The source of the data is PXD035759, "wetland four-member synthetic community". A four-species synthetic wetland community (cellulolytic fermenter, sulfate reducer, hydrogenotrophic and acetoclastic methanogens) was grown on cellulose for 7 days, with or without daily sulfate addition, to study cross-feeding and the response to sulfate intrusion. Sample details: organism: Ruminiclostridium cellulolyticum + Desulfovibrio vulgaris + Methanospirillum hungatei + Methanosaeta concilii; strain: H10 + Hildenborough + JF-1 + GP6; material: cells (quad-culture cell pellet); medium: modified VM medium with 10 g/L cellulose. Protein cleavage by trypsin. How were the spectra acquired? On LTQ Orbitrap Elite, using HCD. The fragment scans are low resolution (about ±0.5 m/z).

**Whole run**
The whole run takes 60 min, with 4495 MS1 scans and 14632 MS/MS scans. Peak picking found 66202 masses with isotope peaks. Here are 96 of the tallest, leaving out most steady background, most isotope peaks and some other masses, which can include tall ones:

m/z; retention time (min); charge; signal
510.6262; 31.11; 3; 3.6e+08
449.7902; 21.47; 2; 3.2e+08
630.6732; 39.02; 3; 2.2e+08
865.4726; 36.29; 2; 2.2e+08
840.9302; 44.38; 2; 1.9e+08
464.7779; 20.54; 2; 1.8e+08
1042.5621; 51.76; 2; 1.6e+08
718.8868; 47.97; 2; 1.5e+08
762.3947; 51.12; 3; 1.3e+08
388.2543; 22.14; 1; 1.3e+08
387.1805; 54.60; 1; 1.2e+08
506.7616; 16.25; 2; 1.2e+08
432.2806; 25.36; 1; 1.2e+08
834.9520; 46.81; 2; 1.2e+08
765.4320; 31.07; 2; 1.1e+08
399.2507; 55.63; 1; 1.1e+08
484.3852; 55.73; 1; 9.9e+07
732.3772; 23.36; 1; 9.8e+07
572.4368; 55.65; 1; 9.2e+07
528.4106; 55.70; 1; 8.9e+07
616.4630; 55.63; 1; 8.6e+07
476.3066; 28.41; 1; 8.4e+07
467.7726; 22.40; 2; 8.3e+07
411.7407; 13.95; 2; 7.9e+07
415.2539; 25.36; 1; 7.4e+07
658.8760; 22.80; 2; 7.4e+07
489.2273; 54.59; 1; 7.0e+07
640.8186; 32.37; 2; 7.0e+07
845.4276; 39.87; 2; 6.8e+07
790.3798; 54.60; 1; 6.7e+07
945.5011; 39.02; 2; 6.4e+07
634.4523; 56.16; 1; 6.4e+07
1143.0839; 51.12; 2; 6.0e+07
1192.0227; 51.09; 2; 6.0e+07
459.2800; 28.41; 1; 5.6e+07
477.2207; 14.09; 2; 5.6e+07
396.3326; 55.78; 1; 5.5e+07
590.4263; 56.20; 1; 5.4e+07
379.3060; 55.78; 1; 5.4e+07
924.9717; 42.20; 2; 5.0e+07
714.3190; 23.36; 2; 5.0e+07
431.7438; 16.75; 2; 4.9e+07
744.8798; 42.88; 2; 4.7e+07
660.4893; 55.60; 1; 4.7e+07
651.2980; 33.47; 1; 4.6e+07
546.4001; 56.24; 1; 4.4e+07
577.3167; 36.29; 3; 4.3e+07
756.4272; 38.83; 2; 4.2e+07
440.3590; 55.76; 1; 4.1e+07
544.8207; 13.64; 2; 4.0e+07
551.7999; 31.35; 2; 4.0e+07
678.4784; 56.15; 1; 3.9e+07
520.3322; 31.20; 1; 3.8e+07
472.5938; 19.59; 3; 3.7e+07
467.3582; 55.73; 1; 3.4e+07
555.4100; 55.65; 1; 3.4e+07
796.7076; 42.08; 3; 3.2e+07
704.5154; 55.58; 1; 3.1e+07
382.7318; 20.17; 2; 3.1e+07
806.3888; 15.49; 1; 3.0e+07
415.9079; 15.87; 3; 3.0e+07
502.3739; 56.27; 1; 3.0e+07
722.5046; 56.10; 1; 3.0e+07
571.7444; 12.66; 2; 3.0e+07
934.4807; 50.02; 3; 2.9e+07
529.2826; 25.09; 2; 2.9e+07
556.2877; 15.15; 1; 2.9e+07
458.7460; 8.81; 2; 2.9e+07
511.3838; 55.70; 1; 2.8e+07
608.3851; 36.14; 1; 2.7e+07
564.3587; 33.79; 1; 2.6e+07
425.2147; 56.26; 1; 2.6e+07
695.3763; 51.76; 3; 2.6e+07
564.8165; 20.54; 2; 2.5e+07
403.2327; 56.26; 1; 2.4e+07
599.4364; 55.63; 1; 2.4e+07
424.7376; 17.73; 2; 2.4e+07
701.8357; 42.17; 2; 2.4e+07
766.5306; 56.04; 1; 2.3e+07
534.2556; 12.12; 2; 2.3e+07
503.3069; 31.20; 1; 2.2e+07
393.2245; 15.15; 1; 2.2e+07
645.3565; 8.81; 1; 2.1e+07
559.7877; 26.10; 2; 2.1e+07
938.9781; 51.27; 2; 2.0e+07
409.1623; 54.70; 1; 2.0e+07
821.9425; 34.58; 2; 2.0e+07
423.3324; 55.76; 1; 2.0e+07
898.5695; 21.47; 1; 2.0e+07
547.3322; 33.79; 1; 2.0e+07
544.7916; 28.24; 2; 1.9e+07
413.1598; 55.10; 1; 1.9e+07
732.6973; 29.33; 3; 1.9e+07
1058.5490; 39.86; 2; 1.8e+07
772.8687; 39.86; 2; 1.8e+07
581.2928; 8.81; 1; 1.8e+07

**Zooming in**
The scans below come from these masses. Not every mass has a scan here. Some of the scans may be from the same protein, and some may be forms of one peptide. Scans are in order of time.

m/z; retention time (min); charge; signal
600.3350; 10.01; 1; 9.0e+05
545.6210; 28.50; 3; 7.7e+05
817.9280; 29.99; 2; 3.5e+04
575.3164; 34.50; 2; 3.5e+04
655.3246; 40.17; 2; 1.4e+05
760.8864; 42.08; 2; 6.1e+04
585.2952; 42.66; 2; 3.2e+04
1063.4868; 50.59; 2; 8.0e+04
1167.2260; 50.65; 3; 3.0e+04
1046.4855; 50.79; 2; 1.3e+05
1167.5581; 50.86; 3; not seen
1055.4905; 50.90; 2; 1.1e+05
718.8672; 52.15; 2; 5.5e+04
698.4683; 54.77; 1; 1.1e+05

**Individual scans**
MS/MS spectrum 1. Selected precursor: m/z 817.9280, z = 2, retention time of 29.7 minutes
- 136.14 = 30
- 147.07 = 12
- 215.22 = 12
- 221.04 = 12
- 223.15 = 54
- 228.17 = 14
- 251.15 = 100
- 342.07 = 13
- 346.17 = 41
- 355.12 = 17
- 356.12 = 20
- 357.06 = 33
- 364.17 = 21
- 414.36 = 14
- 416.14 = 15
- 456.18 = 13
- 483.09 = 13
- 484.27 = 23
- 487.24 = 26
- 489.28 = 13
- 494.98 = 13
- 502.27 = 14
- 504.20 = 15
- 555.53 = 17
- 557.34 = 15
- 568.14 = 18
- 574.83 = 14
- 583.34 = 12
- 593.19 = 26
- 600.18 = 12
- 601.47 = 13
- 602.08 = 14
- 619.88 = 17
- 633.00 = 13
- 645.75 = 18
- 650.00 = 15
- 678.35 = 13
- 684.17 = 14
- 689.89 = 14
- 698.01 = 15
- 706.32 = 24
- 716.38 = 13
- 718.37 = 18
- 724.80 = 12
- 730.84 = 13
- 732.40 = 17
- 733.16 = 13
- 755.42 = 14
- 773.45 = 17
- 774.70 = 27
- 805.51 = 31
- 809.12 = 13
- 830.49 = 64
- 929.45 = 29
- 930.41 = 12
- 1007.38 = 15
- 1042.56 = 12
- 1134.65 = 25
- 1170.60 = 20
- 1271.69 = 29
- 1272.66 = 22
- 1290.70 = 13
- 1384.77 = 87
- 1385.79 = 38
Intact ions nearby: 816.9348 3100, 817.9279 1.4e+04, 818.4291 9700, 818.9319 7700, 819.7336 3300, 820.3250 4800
Peptide matches:
- HLLTGALVGGPDQNDK 0.99
Matched peaks: {"y1": 147.07, "a2": 223.15, "b2": 251.15, "b3-H2O": 346.17, "b3": 364.17, "y4-NH3": 487.24, "y4": 504.20, "y11^2+ or b12-H2O^2+": 557.34, "a7 or b14-H2O^2+": 678.35, "b7": 706.32, "y6": 716.38, "y7": 773.45, "b8": 805.51, "precursor-H2O^2+": 809.12, "y8": 830.49, "y9": 929.45, "y9 isotope": 930.41, "y10": 1042.56, "y12": 1170.60, "y13": 1271.69, "y13 isotope": 1272.66, "y14": 1384.77, "y14 isotope": 1385.79}

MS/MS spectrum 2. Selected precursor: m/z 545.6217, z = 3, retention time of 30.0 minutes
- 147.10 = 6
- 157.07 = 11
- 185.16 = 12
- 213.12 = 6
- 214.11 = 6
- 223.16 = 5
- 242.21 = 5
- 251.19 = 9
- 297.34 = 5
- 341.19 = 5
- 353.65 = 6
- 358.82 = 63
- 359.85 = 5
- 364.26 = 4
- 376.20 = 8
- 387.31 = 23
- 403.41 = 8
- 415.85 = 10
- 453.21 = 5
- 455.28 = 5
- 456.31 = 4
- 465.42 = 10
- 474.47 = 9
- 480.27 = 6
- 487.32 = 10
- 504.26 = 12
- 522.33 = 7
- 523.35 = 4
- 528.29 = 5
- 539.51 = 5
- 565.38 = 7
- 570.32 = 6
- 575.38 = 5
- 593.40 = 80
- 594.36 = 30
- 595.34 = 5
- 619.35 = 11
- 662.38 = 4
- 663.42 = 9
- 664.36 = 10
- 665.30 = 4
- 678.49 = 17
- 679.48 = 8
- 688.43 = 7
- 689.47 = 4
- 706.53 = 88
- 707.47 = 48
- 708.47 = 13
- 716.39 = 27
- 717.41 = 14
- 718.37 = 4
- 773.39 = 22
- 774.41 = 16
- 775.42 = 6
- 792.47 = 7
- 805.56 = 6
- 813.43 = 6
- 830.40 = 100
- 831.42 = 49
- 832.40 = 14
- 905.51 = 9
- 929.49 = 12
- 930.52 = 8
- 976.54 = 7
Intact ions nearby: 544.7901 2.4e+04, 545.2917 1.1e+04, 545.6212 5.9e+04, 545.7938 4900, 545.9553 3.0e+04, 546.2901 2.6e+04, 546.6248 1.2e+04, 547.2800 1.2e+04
The same neutral mass as scan 1, in a different charge state and at about the same time. Recurring here: scan 1's b7, b8, y1, y4, y6, y7, y8 and y9.
Peptide matches:
- HLLTGALVGGPDQNDK 0.99
Matched peaks: {"y1": 147.10, "a2": 223.16, "b2": 251.19, "b6^2+": 297.34, "y6^2+": 358.82, "b3": 364.26, "y3": 376.20, "y7^2+": 387.31, "b8^2+": 403.41, "y8^2+": 415.85, "y9^2+ or b4": 465.42, "y4-NH3": 487.32, "y4": 504.26, "b5": 522.33, "a6": 565.38, "b6-H2O": 575.38, "b6": 593.40, "b6 isotope": 594.36, "y5": 619.35, "a7 or b14-H2O^2+": 678.49, "b7-H2O": 688.43, "b7-H2O isotope": 689.47, "b7": 706.53, "b7 isotope": 707.47, "y6": 716.39, "y6 isotope": 717.41, "y7": 773.39, "b8": 805.56, "y8-NH3": 813.43, "y8": 830.40, "y8 isotope": 831.42, "y9": 929.49, "y9 isotope": 930.52}

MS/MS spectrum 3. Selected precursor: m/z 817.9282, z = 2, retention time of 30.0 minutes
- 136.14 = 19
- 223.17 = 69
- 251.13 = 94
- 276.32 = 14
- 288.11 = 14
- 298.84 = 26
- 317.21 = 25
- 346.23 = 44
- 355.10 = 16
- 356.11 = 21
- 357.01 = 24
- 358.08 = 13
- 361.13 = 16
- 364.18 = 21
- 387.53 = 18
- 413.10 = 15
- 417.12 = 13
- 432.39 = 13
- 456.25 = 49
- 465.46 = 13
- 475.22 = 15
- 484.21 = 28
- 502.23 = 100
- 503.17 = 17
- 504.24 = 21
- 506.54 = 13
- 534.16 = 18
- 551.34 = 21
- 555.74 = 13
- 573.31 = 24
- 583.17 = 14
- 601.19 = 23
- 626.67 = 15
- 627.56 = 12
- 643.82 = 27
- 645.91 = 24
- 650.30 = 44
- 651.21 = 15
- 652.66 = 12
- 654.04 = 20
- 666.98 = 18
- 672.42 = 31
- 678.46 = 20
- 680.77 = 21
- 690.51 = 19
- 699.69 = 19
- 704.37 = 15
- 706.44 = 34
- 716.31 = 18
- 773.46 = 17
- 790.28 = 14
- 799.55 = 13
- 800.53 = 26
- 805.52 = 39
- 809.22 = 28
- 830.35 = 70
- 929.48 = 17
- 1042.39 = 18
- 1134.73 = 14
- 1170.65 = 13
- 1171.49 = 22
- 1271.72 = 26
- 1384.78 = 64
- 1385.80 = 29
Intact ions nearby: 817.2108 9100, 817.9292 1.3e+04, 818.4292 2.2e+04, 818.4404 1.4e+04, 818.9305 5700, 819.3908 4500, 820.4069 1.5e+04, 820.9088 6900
The same precursor as scan 1 and at about the same time. Shared peaks include that scan's y6, y7, y8, y9, y10, y12, y13 and y14.
Peptide matches:
- HLLTGALVGGPDQNDK 0.99
Matched peaks: {"a2": 223.17, "b2": 251.13, "b3-H2O": 346.23, "b3": 364.18, "y9-H2O^2+": 456.25, "y9^2+ or b4": 465.46, "y4": 504.24, "a7": 678.46, "b7": 706.44, "y6": 716.31, "y7": 773.46, "b8": 805.52, "precursor-H2O^2+": 809.22, "y8": 830.35, "y9": 929.48, "y10": 1042.39, "y12": 1170.65, "y13": 1271.72, "y14": 1384.78, "y14 isotope": 1385.80}

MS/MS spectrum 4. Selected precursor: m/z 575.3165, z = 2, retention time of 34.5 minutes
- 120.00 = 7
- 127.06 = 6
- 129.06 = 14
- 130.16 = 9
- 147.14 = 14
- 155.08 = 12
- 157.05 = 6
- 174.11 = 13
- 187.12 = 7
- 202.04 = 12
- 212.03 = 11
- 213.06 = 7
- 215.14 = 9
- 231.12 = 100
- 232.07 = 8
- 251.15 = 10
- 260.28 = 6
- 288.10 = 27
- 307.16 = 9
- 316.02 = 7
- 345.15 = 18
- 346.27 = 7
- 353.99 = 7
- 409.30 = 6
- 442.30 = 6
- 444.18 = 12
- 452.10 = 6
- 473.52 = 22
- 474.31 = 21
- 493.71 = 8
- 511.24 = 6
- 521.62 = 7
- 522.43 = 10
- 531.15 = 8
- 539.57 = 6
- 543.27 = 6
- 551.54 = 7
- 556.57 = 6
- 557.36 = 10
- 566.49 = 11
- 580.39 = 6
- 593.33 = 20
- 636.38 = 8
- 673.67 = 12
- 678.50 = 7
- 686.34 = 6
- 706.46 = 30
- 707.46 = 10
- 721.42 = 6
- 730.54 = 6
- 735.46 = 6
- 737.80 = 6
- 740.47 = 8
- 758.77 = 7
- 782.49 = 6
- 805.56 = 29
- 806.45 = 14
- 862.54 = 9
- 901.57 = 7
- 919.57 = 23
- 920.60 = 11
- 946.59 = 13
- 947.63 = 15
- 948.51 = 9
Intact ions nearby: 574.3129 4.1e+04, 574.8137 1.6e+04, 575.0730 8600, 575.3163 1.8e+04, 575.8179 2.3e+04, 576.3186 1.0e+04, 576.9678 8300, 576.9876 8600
Compared with scan 1, this peptide measures about 485.22 Da lighter. The peaks in common include scan 1's b2, b7 and b8. Shifted by that mass: scan 1's y6 to 231.12 (y2 here), y7 to 288.10 (y3 here), y8 to 345.15 (y4 here), y9 to 444.18 (y5 here), y10 to 557.36 (y6 here).
Peptide matches:
- HLLTGALVGGPD 0.99
Matched peaks: {"y2": 231.12, "b2": 251.15, "y3": 288.10, "y4": 345.15, "y5": 444.18, "b5": 522.43, "y6": 557.36, "precursor-H2O^2+": 566.49, "b6": 593.33, "a7": 678.50, "b7": 706.46, "b7 isotope": 707.46, "b8": 805.56, "b8 isotope": 806.45, "b9": 862.54, "b10-H2O": 901.57, "b10": 919.57, "b10 isotope": 920.60}

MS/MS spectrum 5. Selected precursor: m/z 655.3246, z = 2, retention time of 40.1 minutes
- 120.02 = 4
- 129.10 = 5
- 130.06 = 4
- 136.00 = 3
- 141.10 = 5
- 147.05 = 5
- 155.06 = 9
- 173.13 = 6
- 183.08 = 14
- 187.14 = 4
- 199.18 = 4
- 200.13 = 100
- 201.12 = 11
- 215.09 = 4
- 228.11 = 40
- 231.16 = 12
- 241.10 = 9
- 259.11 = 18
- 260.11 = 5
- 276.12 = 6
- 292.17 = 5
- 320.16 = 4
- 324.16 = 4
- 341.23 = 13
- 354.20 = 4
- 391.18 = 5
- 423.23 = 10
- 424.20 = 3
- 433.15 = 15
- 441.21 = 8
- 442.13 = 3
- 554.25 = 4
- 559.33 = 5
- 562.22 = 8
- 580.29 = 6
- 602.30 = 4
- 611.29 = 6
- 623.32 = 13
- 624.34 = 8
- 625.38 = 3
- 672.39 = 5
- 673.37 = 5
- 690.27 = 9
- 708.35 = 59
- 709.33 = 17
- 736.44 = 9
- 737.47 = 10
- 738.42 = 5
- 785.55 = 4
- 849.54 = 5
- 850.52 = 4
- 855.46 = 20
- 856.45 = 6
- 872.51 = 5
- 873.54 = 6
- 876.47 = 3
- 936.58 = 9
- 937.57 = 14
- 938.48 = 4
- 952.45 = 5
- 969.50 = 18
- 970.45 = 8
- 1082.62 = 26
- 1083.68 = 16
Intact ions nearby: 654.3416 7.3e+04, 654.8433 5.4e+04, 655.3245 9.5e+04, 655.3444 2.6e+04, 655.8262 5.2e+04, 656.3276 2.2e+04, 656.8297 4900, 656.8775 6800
Peptide matches:
- NILNFPGYDEK 0.99
Matched peaks: {"Imm-F": 120.02, "y1-H2O": 129.10, "Imm-Y": 136.00, "y1": 147.05, "a2": 200.13, "b2": 228.11, "y2-NH3": 259.11, "y2": 276.12, "b3-NH3": 324.16, "b3": 341.23, "y3": 391.18, "y4": 554.25, "b5": 602.30, "y5": 611.29, "y6-H2O": 690.27, "y6": 708.35, "y6 isotope": 709.33, "y7": 855.46, "y7 isotope": 856.45, "y8-NH3": 952.45, "y8": 969.50, "y8 isotope": 970.45, "y9": 1082.62, "y9 isotope": 1083.68}

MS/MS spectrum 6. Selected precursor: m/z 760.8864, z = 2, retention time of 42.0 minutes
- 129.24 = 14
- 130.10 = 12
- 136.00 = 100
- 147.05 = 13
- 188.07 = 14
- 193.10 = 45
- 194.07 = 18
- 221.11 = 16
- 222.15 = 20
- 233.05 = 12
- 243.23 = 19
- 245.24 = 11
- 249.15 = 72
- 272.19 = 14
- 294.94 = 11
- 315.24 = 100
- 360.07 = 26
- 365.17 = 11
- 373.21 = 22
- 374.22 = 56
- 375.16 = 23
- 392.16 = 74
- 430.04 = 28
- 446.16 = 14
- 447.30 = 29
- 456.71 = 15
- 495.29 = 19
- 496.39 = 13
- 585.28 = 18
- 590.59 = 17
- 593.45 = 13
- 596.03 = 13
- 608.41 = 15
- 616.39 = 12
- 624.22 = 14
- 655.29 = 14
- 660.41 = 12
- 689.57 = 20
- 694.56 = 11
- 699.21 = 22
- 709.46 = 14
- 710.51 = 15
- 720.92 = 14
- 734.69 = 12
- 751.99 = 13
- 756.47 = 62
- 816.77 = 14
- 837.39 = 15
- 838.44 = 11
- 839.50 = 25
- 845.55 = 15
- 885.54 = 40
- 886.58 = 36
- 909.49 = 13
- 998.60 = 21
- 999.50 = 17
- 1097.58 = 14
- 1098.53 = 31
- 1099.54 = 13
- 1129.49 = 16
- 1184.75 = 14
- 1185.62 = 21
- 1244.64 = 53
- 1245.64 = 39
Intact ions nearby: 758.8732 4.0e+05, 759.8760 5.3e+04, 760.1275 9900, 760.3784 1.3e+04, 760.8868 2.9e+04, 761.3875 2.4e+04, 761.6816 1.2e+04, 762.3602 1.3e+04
Peptide matches:
- YIDMIEGGIVDPAK 0.99
Matched peaks: {"y1": 147.05, "a2": 249.15, "y3": 315.24, "b3-H2O": 374.22, "b3": 392.16, "a4": 495.29, "a5": 608.41, "precursor-H2O^2+": 751.99, "y8": 756.47, "y9": 885.54, "y10": 998.60, "y10 isotope": 999.50, "y11": 1129.49, "y12": 1244.64, "y12 isotope": 1245.64}

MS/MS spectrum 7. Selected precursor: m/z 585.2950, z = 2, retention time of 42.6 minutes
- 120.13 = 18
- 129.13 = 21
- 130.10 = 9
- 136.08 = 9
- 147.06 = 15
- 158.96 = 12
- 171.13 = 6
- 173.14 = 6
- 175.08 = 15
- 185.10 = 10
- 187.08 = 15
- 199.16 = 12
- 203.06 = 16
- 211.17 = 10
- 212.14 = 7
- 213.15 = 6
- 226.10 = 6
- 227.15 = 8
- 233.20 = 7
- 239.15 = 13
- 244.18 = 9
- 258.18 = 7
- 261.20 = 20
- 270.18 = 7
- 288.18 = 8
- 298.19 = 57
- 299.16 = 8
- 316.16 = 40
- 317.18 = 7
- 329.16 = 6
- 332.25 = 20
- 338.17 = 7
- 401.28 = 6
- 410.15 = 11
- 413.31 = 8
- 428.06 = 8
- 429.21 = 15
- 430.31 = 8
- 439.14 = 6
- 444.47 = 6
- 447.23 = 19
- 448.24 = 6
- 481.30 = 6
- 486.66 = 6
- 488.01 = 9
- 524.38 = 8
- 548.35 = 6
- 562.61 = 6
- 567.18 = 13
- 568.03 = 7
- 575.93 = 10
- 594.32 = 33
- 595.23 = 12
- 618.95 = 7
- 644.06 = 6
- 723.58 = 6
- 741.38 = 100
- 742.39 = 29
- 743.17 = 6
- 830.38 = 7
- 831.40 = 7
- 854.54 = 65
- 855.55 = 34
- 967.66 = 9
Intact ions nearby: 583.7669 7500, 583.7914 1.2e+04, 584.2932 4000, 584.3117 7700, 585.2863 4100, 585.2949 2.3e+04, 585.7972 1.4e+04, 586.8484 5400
Peptide matches:
- DSIIFFDANK 0.99
Matched peaks: {"Imm-F": 120.13, "y1-H2O": 129.13, "y1": 147.06, "a2": 175.08, "b2-H2O": 185.10, "b2": 203.06, "y2-NH3": 244.18, "y2": 261.20, "a3": 288.18, "b3": 316.16, "y3": 332.25, "a4": 401.28, "b4": 429.21, "y4": 447.23, "y4 isotope": 448.24, "a5": 548.35, "y5": 594.32, "y5 isotope": 595.23, "y6": 741.38, "y6 isotope": 742.39, "y7": 854.54, "y7 isotope": 855.55, "y8": 967.66}

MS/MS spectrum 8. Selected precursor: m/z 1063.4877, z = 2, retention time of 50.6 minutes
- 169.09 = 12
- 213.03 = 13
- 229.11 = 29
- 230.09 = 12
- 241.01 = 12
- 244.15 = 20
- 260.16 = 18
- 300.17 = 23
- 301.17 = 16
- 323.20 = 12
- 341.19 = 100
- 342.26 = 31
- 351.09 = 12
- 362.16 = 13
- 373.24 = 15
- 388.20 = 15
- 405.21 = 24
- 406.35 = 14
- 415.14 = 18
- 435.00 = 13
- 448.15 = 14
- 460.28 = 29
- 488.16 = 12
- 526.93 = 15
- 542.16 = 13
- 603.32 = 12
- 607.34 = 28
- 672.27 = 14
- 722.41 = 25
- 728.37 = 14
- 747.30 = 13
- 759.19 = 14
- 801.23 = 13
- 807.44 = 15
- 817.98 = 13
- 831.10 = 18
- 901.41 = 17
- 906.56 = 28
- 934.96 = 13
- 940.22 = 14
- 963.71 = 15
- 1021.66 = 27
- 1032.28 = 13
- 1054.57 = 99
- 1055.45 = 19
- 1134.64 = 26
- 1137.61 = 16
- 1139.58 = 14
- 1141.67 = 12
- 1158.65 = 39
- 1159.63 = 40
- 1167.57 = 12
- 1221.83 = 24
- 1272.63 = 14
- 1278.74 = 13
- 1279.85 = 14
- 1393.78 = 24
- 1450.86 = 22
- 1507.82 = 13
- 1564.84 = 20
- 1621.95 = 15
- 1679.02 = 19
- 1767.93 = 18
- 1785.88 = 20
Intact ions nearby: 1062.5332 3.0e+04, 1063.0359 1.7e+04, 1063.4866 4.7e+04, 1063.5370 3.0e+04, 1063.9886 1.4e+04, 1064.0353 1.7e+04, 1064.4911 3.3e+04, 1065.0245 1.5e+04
Peptide matches:
- NNADM(ox)NGDGSIDAIDFSLLK 0.99
Matched peaks: {"b2": 229.11, "y2": 260.16, "b3": 300.17, "y3": 373.24, "b4": 415.14, "y4": 460.28, "y5": 607.34, "y6": 722.41, "y8": 906.56, "y9": 1021.66, "precursor-H2O^2+": 1054.57, "y10": 1134.64, "y11": 1221.83, "y12": 1278.74, "y13": 1393.78, "y14": 1450.86, "y15": 1564.84}

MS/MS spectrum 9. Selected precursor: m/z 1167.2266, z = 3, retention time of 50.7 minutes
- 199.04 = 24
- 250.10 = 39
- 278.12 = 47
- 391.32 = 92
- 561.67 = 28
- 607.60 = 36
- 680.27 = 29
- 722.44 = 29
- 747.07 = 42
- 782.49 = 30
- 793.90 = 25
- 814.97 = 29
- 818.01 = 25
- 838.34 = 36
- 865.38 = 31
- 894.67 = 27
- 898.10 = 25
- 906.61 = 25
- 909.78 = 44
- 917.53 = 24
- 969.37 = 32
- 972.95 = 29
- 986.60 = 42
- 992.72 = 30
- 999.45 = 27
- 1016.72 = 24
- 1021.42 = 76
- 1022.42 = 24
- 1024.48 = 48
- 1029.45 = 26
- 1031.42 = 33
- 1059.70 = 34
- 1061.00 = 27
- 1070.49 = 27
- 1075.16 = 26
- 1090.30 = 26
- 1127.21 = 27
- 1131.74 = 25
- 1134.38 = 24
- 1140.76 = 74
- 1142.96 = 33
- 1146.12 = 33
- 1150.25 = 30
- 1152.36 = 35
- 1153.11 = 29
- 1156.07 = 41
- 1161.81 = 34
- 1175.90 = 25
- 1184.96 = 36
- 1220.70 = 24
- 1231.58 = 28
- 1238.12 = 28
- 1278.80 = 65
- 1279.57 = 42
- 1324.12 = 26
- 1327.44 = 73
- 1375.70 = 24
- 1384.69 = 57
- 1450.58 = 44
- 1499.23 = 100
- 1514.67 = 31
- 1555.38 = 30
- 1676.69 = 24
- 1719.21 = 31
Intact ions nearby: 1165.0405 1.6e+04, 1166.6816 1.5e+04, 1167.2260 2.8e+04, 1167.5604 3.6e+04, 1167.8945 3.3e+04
Relative to scan 8, this peptide measures about 1373.70 Da heavier. Shared peaks include scan 8's y5, y6, y8, y9, y12 and y14.
Peptide matches:
- NYILTQNGNIDKNNADM(ox)NGDGSIDAIDFSLLK 0.90
Matched peaks: {"a2": 250.10, "b2": 278.12, "b3": 391.32, "y5": 607.60, "y6": 722.44, "y8": 906.61, "b18-H2O^2+": 1016.72, "y9": 1021.42, "y9 isotope": 1022.42, "y30^3+": 1075.16, "y22^2+": 1184.96, "y12": 1278.80, "b25-H2O^2+": 1324.12, "y25^2+": 1327.44, "y14": 1450.58, "y29^2+ or b29-H2O^2+": 1555.38}

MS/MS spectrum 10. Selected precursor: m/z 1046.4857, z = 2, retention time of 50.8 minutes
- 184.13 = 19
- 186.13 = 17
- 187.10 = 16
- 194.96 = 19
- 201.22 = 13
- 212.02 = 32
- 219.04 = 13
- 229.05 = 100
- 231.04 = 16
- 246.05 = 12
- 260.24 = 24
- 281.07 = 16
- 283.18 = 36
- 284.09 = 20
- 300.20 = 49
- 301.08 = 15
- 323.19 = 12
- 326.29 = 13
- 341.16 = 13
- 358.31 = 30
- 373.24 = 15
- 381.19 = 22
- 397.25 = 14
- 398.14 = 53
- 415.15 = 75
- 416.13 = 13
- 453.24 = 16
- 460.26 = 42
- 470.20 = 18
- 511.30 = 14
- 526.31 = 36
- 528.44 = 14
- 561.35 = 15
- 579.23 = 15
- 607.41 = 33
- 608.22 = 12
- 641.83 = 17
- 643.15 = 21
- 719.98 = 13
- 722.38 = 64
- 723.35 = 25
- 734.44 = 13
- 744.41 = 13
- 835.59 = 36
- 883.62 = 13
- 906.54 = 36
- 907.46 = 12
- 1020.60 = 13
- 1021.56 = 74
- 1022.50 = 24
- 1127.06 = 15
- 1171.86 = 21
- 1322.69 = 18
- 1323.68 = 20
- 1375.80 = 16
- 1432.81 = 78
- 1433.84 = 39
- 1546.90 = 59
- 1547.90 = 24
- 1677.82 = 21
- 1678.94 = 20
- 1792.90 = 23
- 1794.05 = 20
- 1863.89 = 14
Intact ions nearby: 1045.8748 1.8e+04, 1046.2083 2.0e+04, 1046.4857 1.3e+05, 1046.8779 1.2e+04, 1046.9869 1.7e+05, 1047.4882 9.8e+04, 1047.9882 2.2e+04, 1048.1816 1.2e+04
Against scan 8, the neutral mass is about 34.00 Da lighter. Shared peaks include that scan's b4, y2, y3, y4, y5, y6, y8 and y9.
Peptide matches:
- NNADMNGD(-h2o)GSIDAIDFSLLK 0.60
- NNADMNGDGS(-h2o)IDAIDFSLLK 0.30
Matched peaks for the leading candidate: {"a2": 201.22, "b2-NH3": 212.02, "b2": 229.05, "y2": 260.24, "b3-NH3": 283.18, "b3": 300.20, "y3": 373.24, "b4-H2O": 397.25, "b4-NH3": 398.14, "b4": 415.15, "b4 isotope": 416.13, "y4": 460.26, "y5": 607.41, "y5 isotope": 608.22, "b6-NH3": 643.15, "y6": 722.38, "y6 isotope": 723.35, "y7": 835.59, "y8": 906.54, "y8 isotope": 907.46, "y9": 1021.56, "y9 isotope": 1022.50, "y13": 1375.80, "y14": 1432.81, "y14 isotope": 1433.84, "y15": 1546.90, "y15 isotope": 1547.90, "y16": 1677.82, "y16 isotope": 1678.94, "y17": 1792.90, "y17 isotope": 1794.05, "y18": 1863.89}

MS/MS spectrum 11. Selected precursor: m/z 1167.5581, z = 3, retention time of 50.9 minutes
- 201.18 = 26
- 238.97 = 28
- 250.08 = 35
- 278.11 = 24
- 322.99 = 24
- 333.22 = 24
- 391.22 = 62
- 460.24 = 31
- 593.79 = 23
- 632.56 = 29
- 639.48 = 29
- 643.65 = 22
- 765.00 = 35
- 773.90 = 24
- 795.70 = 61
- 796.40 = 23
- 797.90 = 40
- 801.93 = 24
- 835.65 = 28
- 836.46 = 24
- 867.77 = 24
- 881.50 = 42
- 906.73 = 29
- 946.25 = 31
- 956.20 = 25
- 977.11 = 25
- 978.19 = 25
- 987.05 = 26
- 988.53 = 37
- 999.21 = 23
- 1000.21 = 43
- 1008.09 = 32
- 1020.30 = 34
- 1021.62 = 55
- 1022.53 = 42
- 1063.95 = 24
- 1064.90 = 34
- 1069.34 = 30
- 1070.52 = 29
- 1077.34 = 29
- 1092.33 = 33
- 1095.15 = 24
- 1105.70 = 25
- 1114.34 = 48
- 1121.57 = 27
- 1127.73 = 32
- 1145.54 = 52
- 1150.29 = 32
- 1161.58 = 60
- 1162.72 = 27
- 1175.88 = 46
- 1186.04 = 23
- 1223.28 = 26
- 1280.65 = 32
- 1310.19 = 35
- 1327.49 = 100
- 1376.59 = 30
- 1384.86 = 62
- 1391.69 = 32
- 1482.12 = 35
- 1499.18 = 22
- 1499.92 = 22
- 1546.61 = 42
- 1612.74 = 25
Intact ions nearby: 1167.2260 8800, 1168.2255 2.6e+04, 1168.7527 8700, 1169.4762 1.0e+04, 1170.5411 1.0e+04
Against scan 9, this peptide measures about 0.99 Da heavier. Recurring here: that scan's b2, b3, y8, y9 and y25^2+.
Peptide matches:
- NYILTQNGNIDKNNADM(ox)N(deam)GDGSIDAIDFSLLK 0.55
- NYILTQN(deam)GNIDKNNADM(ox)NGDGSIDAIDFSLLK 0.05
- NYILTQNGNIDKNNADM(ox)NGDGSIDAIDFSLLK isolated at M+1 0.05
Matched peaks for the leading candidate: {"a2": 250.08, "b2": 278.11, "b3": 391.22, "y4": 460.24, "b14^2+": 801.93, "y7": 835.65, "y8": 906.73, "y28^3+": 1000.21, "y9": 1021.62, "y9 isotope": 1022.53, "y20^2+": 1063.95, "y21^2+": 1127.73, "precursor-H2O^3+": 1161.58, "y25^2+": 1327.49, "y26^2+": 1384.86, "y28^2+": 1499.18}

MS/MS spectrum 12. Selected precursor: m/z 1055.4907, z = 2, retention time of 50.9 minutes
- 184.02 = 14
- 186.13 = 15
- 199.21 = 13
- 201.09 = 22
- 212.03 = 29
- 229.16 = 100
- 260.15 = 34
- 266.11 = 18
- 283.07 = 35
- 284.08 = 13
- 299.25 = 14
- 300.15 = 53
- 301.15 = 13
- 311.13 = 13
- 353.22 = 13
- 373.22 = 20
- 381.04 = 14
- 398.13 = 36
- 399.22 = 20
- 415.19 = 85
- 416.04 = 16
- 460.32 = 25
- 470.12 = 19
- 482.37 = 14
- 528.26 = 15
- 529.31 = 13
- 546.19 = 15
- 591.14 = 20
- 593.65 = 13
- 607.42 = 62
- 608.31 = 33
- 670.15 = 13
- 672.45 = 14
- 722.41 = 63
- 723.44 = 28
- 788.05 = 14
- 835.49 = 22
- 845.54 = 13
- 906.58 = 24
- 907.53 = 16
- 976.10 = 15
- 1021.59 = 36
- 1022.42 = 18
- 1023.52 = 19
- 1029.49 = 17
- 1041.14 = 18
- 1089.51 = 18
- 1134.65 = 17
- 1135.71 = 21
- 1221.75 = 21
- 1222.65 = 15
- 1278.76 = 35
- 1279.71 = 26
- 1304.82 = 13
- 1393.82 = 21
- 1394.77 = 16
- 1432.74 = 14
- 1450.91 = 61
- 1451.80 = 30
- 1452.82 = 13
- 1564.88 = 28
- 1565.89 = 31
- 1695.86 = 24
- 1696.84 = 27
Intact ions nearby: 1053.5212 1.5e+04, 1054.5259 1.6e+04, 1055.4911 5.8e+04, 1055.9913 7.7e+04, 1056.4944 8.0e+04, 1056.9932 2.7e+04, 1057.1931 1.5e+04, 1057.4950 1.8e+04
Compared with scan 8, this peptide measures about 15.99 Da lighter. Shared peaks include scan 8's y8, y9, y10, y11, y12, y13, y14 and y15.
Peptide matches:
- NNADMNGDGSIDAIDFSLLK 0.99
Matched peaks: {"a2": 201.09, "b2-NH3": 212.03, "b2": 229.16, "y2": 260.15, "b3-NH3": 283.07, "b3": 300.15, "y3": 373.22, "b4-NH3": 398.13, "b4": 415.19, "b4 isotope": 416.04, "y4": 460.32, "b5-H2O": 528.26, "b5": 546.19, "y5": 607.42, "y6": 722.41, "y6 isotope": 723.44, "y7": 835.49, "y8": 906.58, "y8 isotope": 907.53, "y9": 1021.59, "y9 isotope": 1022.42, "b11": 1089.51, "y10": 1134.65, "y11": 1221.75, "y11 isotope": 1222.65, "y12": 1278.76, "y12 isotope": 1279.71, "y13": 1393.82, "y13 isotope": 1394.77, "y14-H2O": 1432.74, "y14": 1450.91, "y14 isotope": 1451.80, "y15": 1564.88, "y15 isotope": 1565.89, "y16": 1695.86, "y16 isotope": 1696.84}

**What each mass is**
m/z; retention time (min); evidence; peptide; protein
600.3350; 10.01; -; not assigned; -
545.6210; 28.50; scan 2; HLLTGALVGGPDQNDK; Glucanase (B8I7V9)
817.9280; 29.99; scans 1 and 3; HLLTGALVGGPDQNDK; Glucanase (B8I7V9)
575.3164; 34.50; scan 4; HLLTGALVGGPD; Glucanase (B8I7V9)
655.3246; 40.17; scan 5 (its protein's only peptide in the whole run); NILNFPGYDEK; accD (rests on one peptide)
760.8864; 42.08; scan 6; YIDMIEGGIVDPAK; groEL
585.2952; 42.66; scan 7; DSIIFFDANK; Glucanase (B8I7V9)
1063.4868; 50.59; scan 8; NNADM(ox)NGDGSIDAIDFSLLK; Glucanase (B8I7V9)
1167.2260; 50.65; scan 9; NYILTQNGNIDKNNADM(ox)NGDGSIDAIDFSLLK; Glucanase (B8I7V9)
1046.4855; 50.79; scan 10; NNADMNGD(-h2o)GSIDAIDFSLLK (site uncertain); Glucanase (B8I7V9)
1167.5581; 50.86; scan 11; NYILTQNGNIDKNNADM(ox)N(deam)GDGSIDAIDFSLLK (uncertain); Glucanase (B8I7V9), if the peptide is right
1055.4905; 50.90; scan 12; NNADMNGDGSIDAIDFSLLK; Glucanase (B8I7V9)
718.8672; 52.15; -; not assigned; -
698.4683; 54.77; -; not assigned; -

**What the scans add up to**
- Scans 1, 2, 3, 4, 7, 8, 9, 10 and 12: 5 peptides of Glucanase (Ccel_0737, B8I7V9). These scans cover residues 42-51, 413-428 and 490-521 of its 526 residues. Scan 11 may belong here too.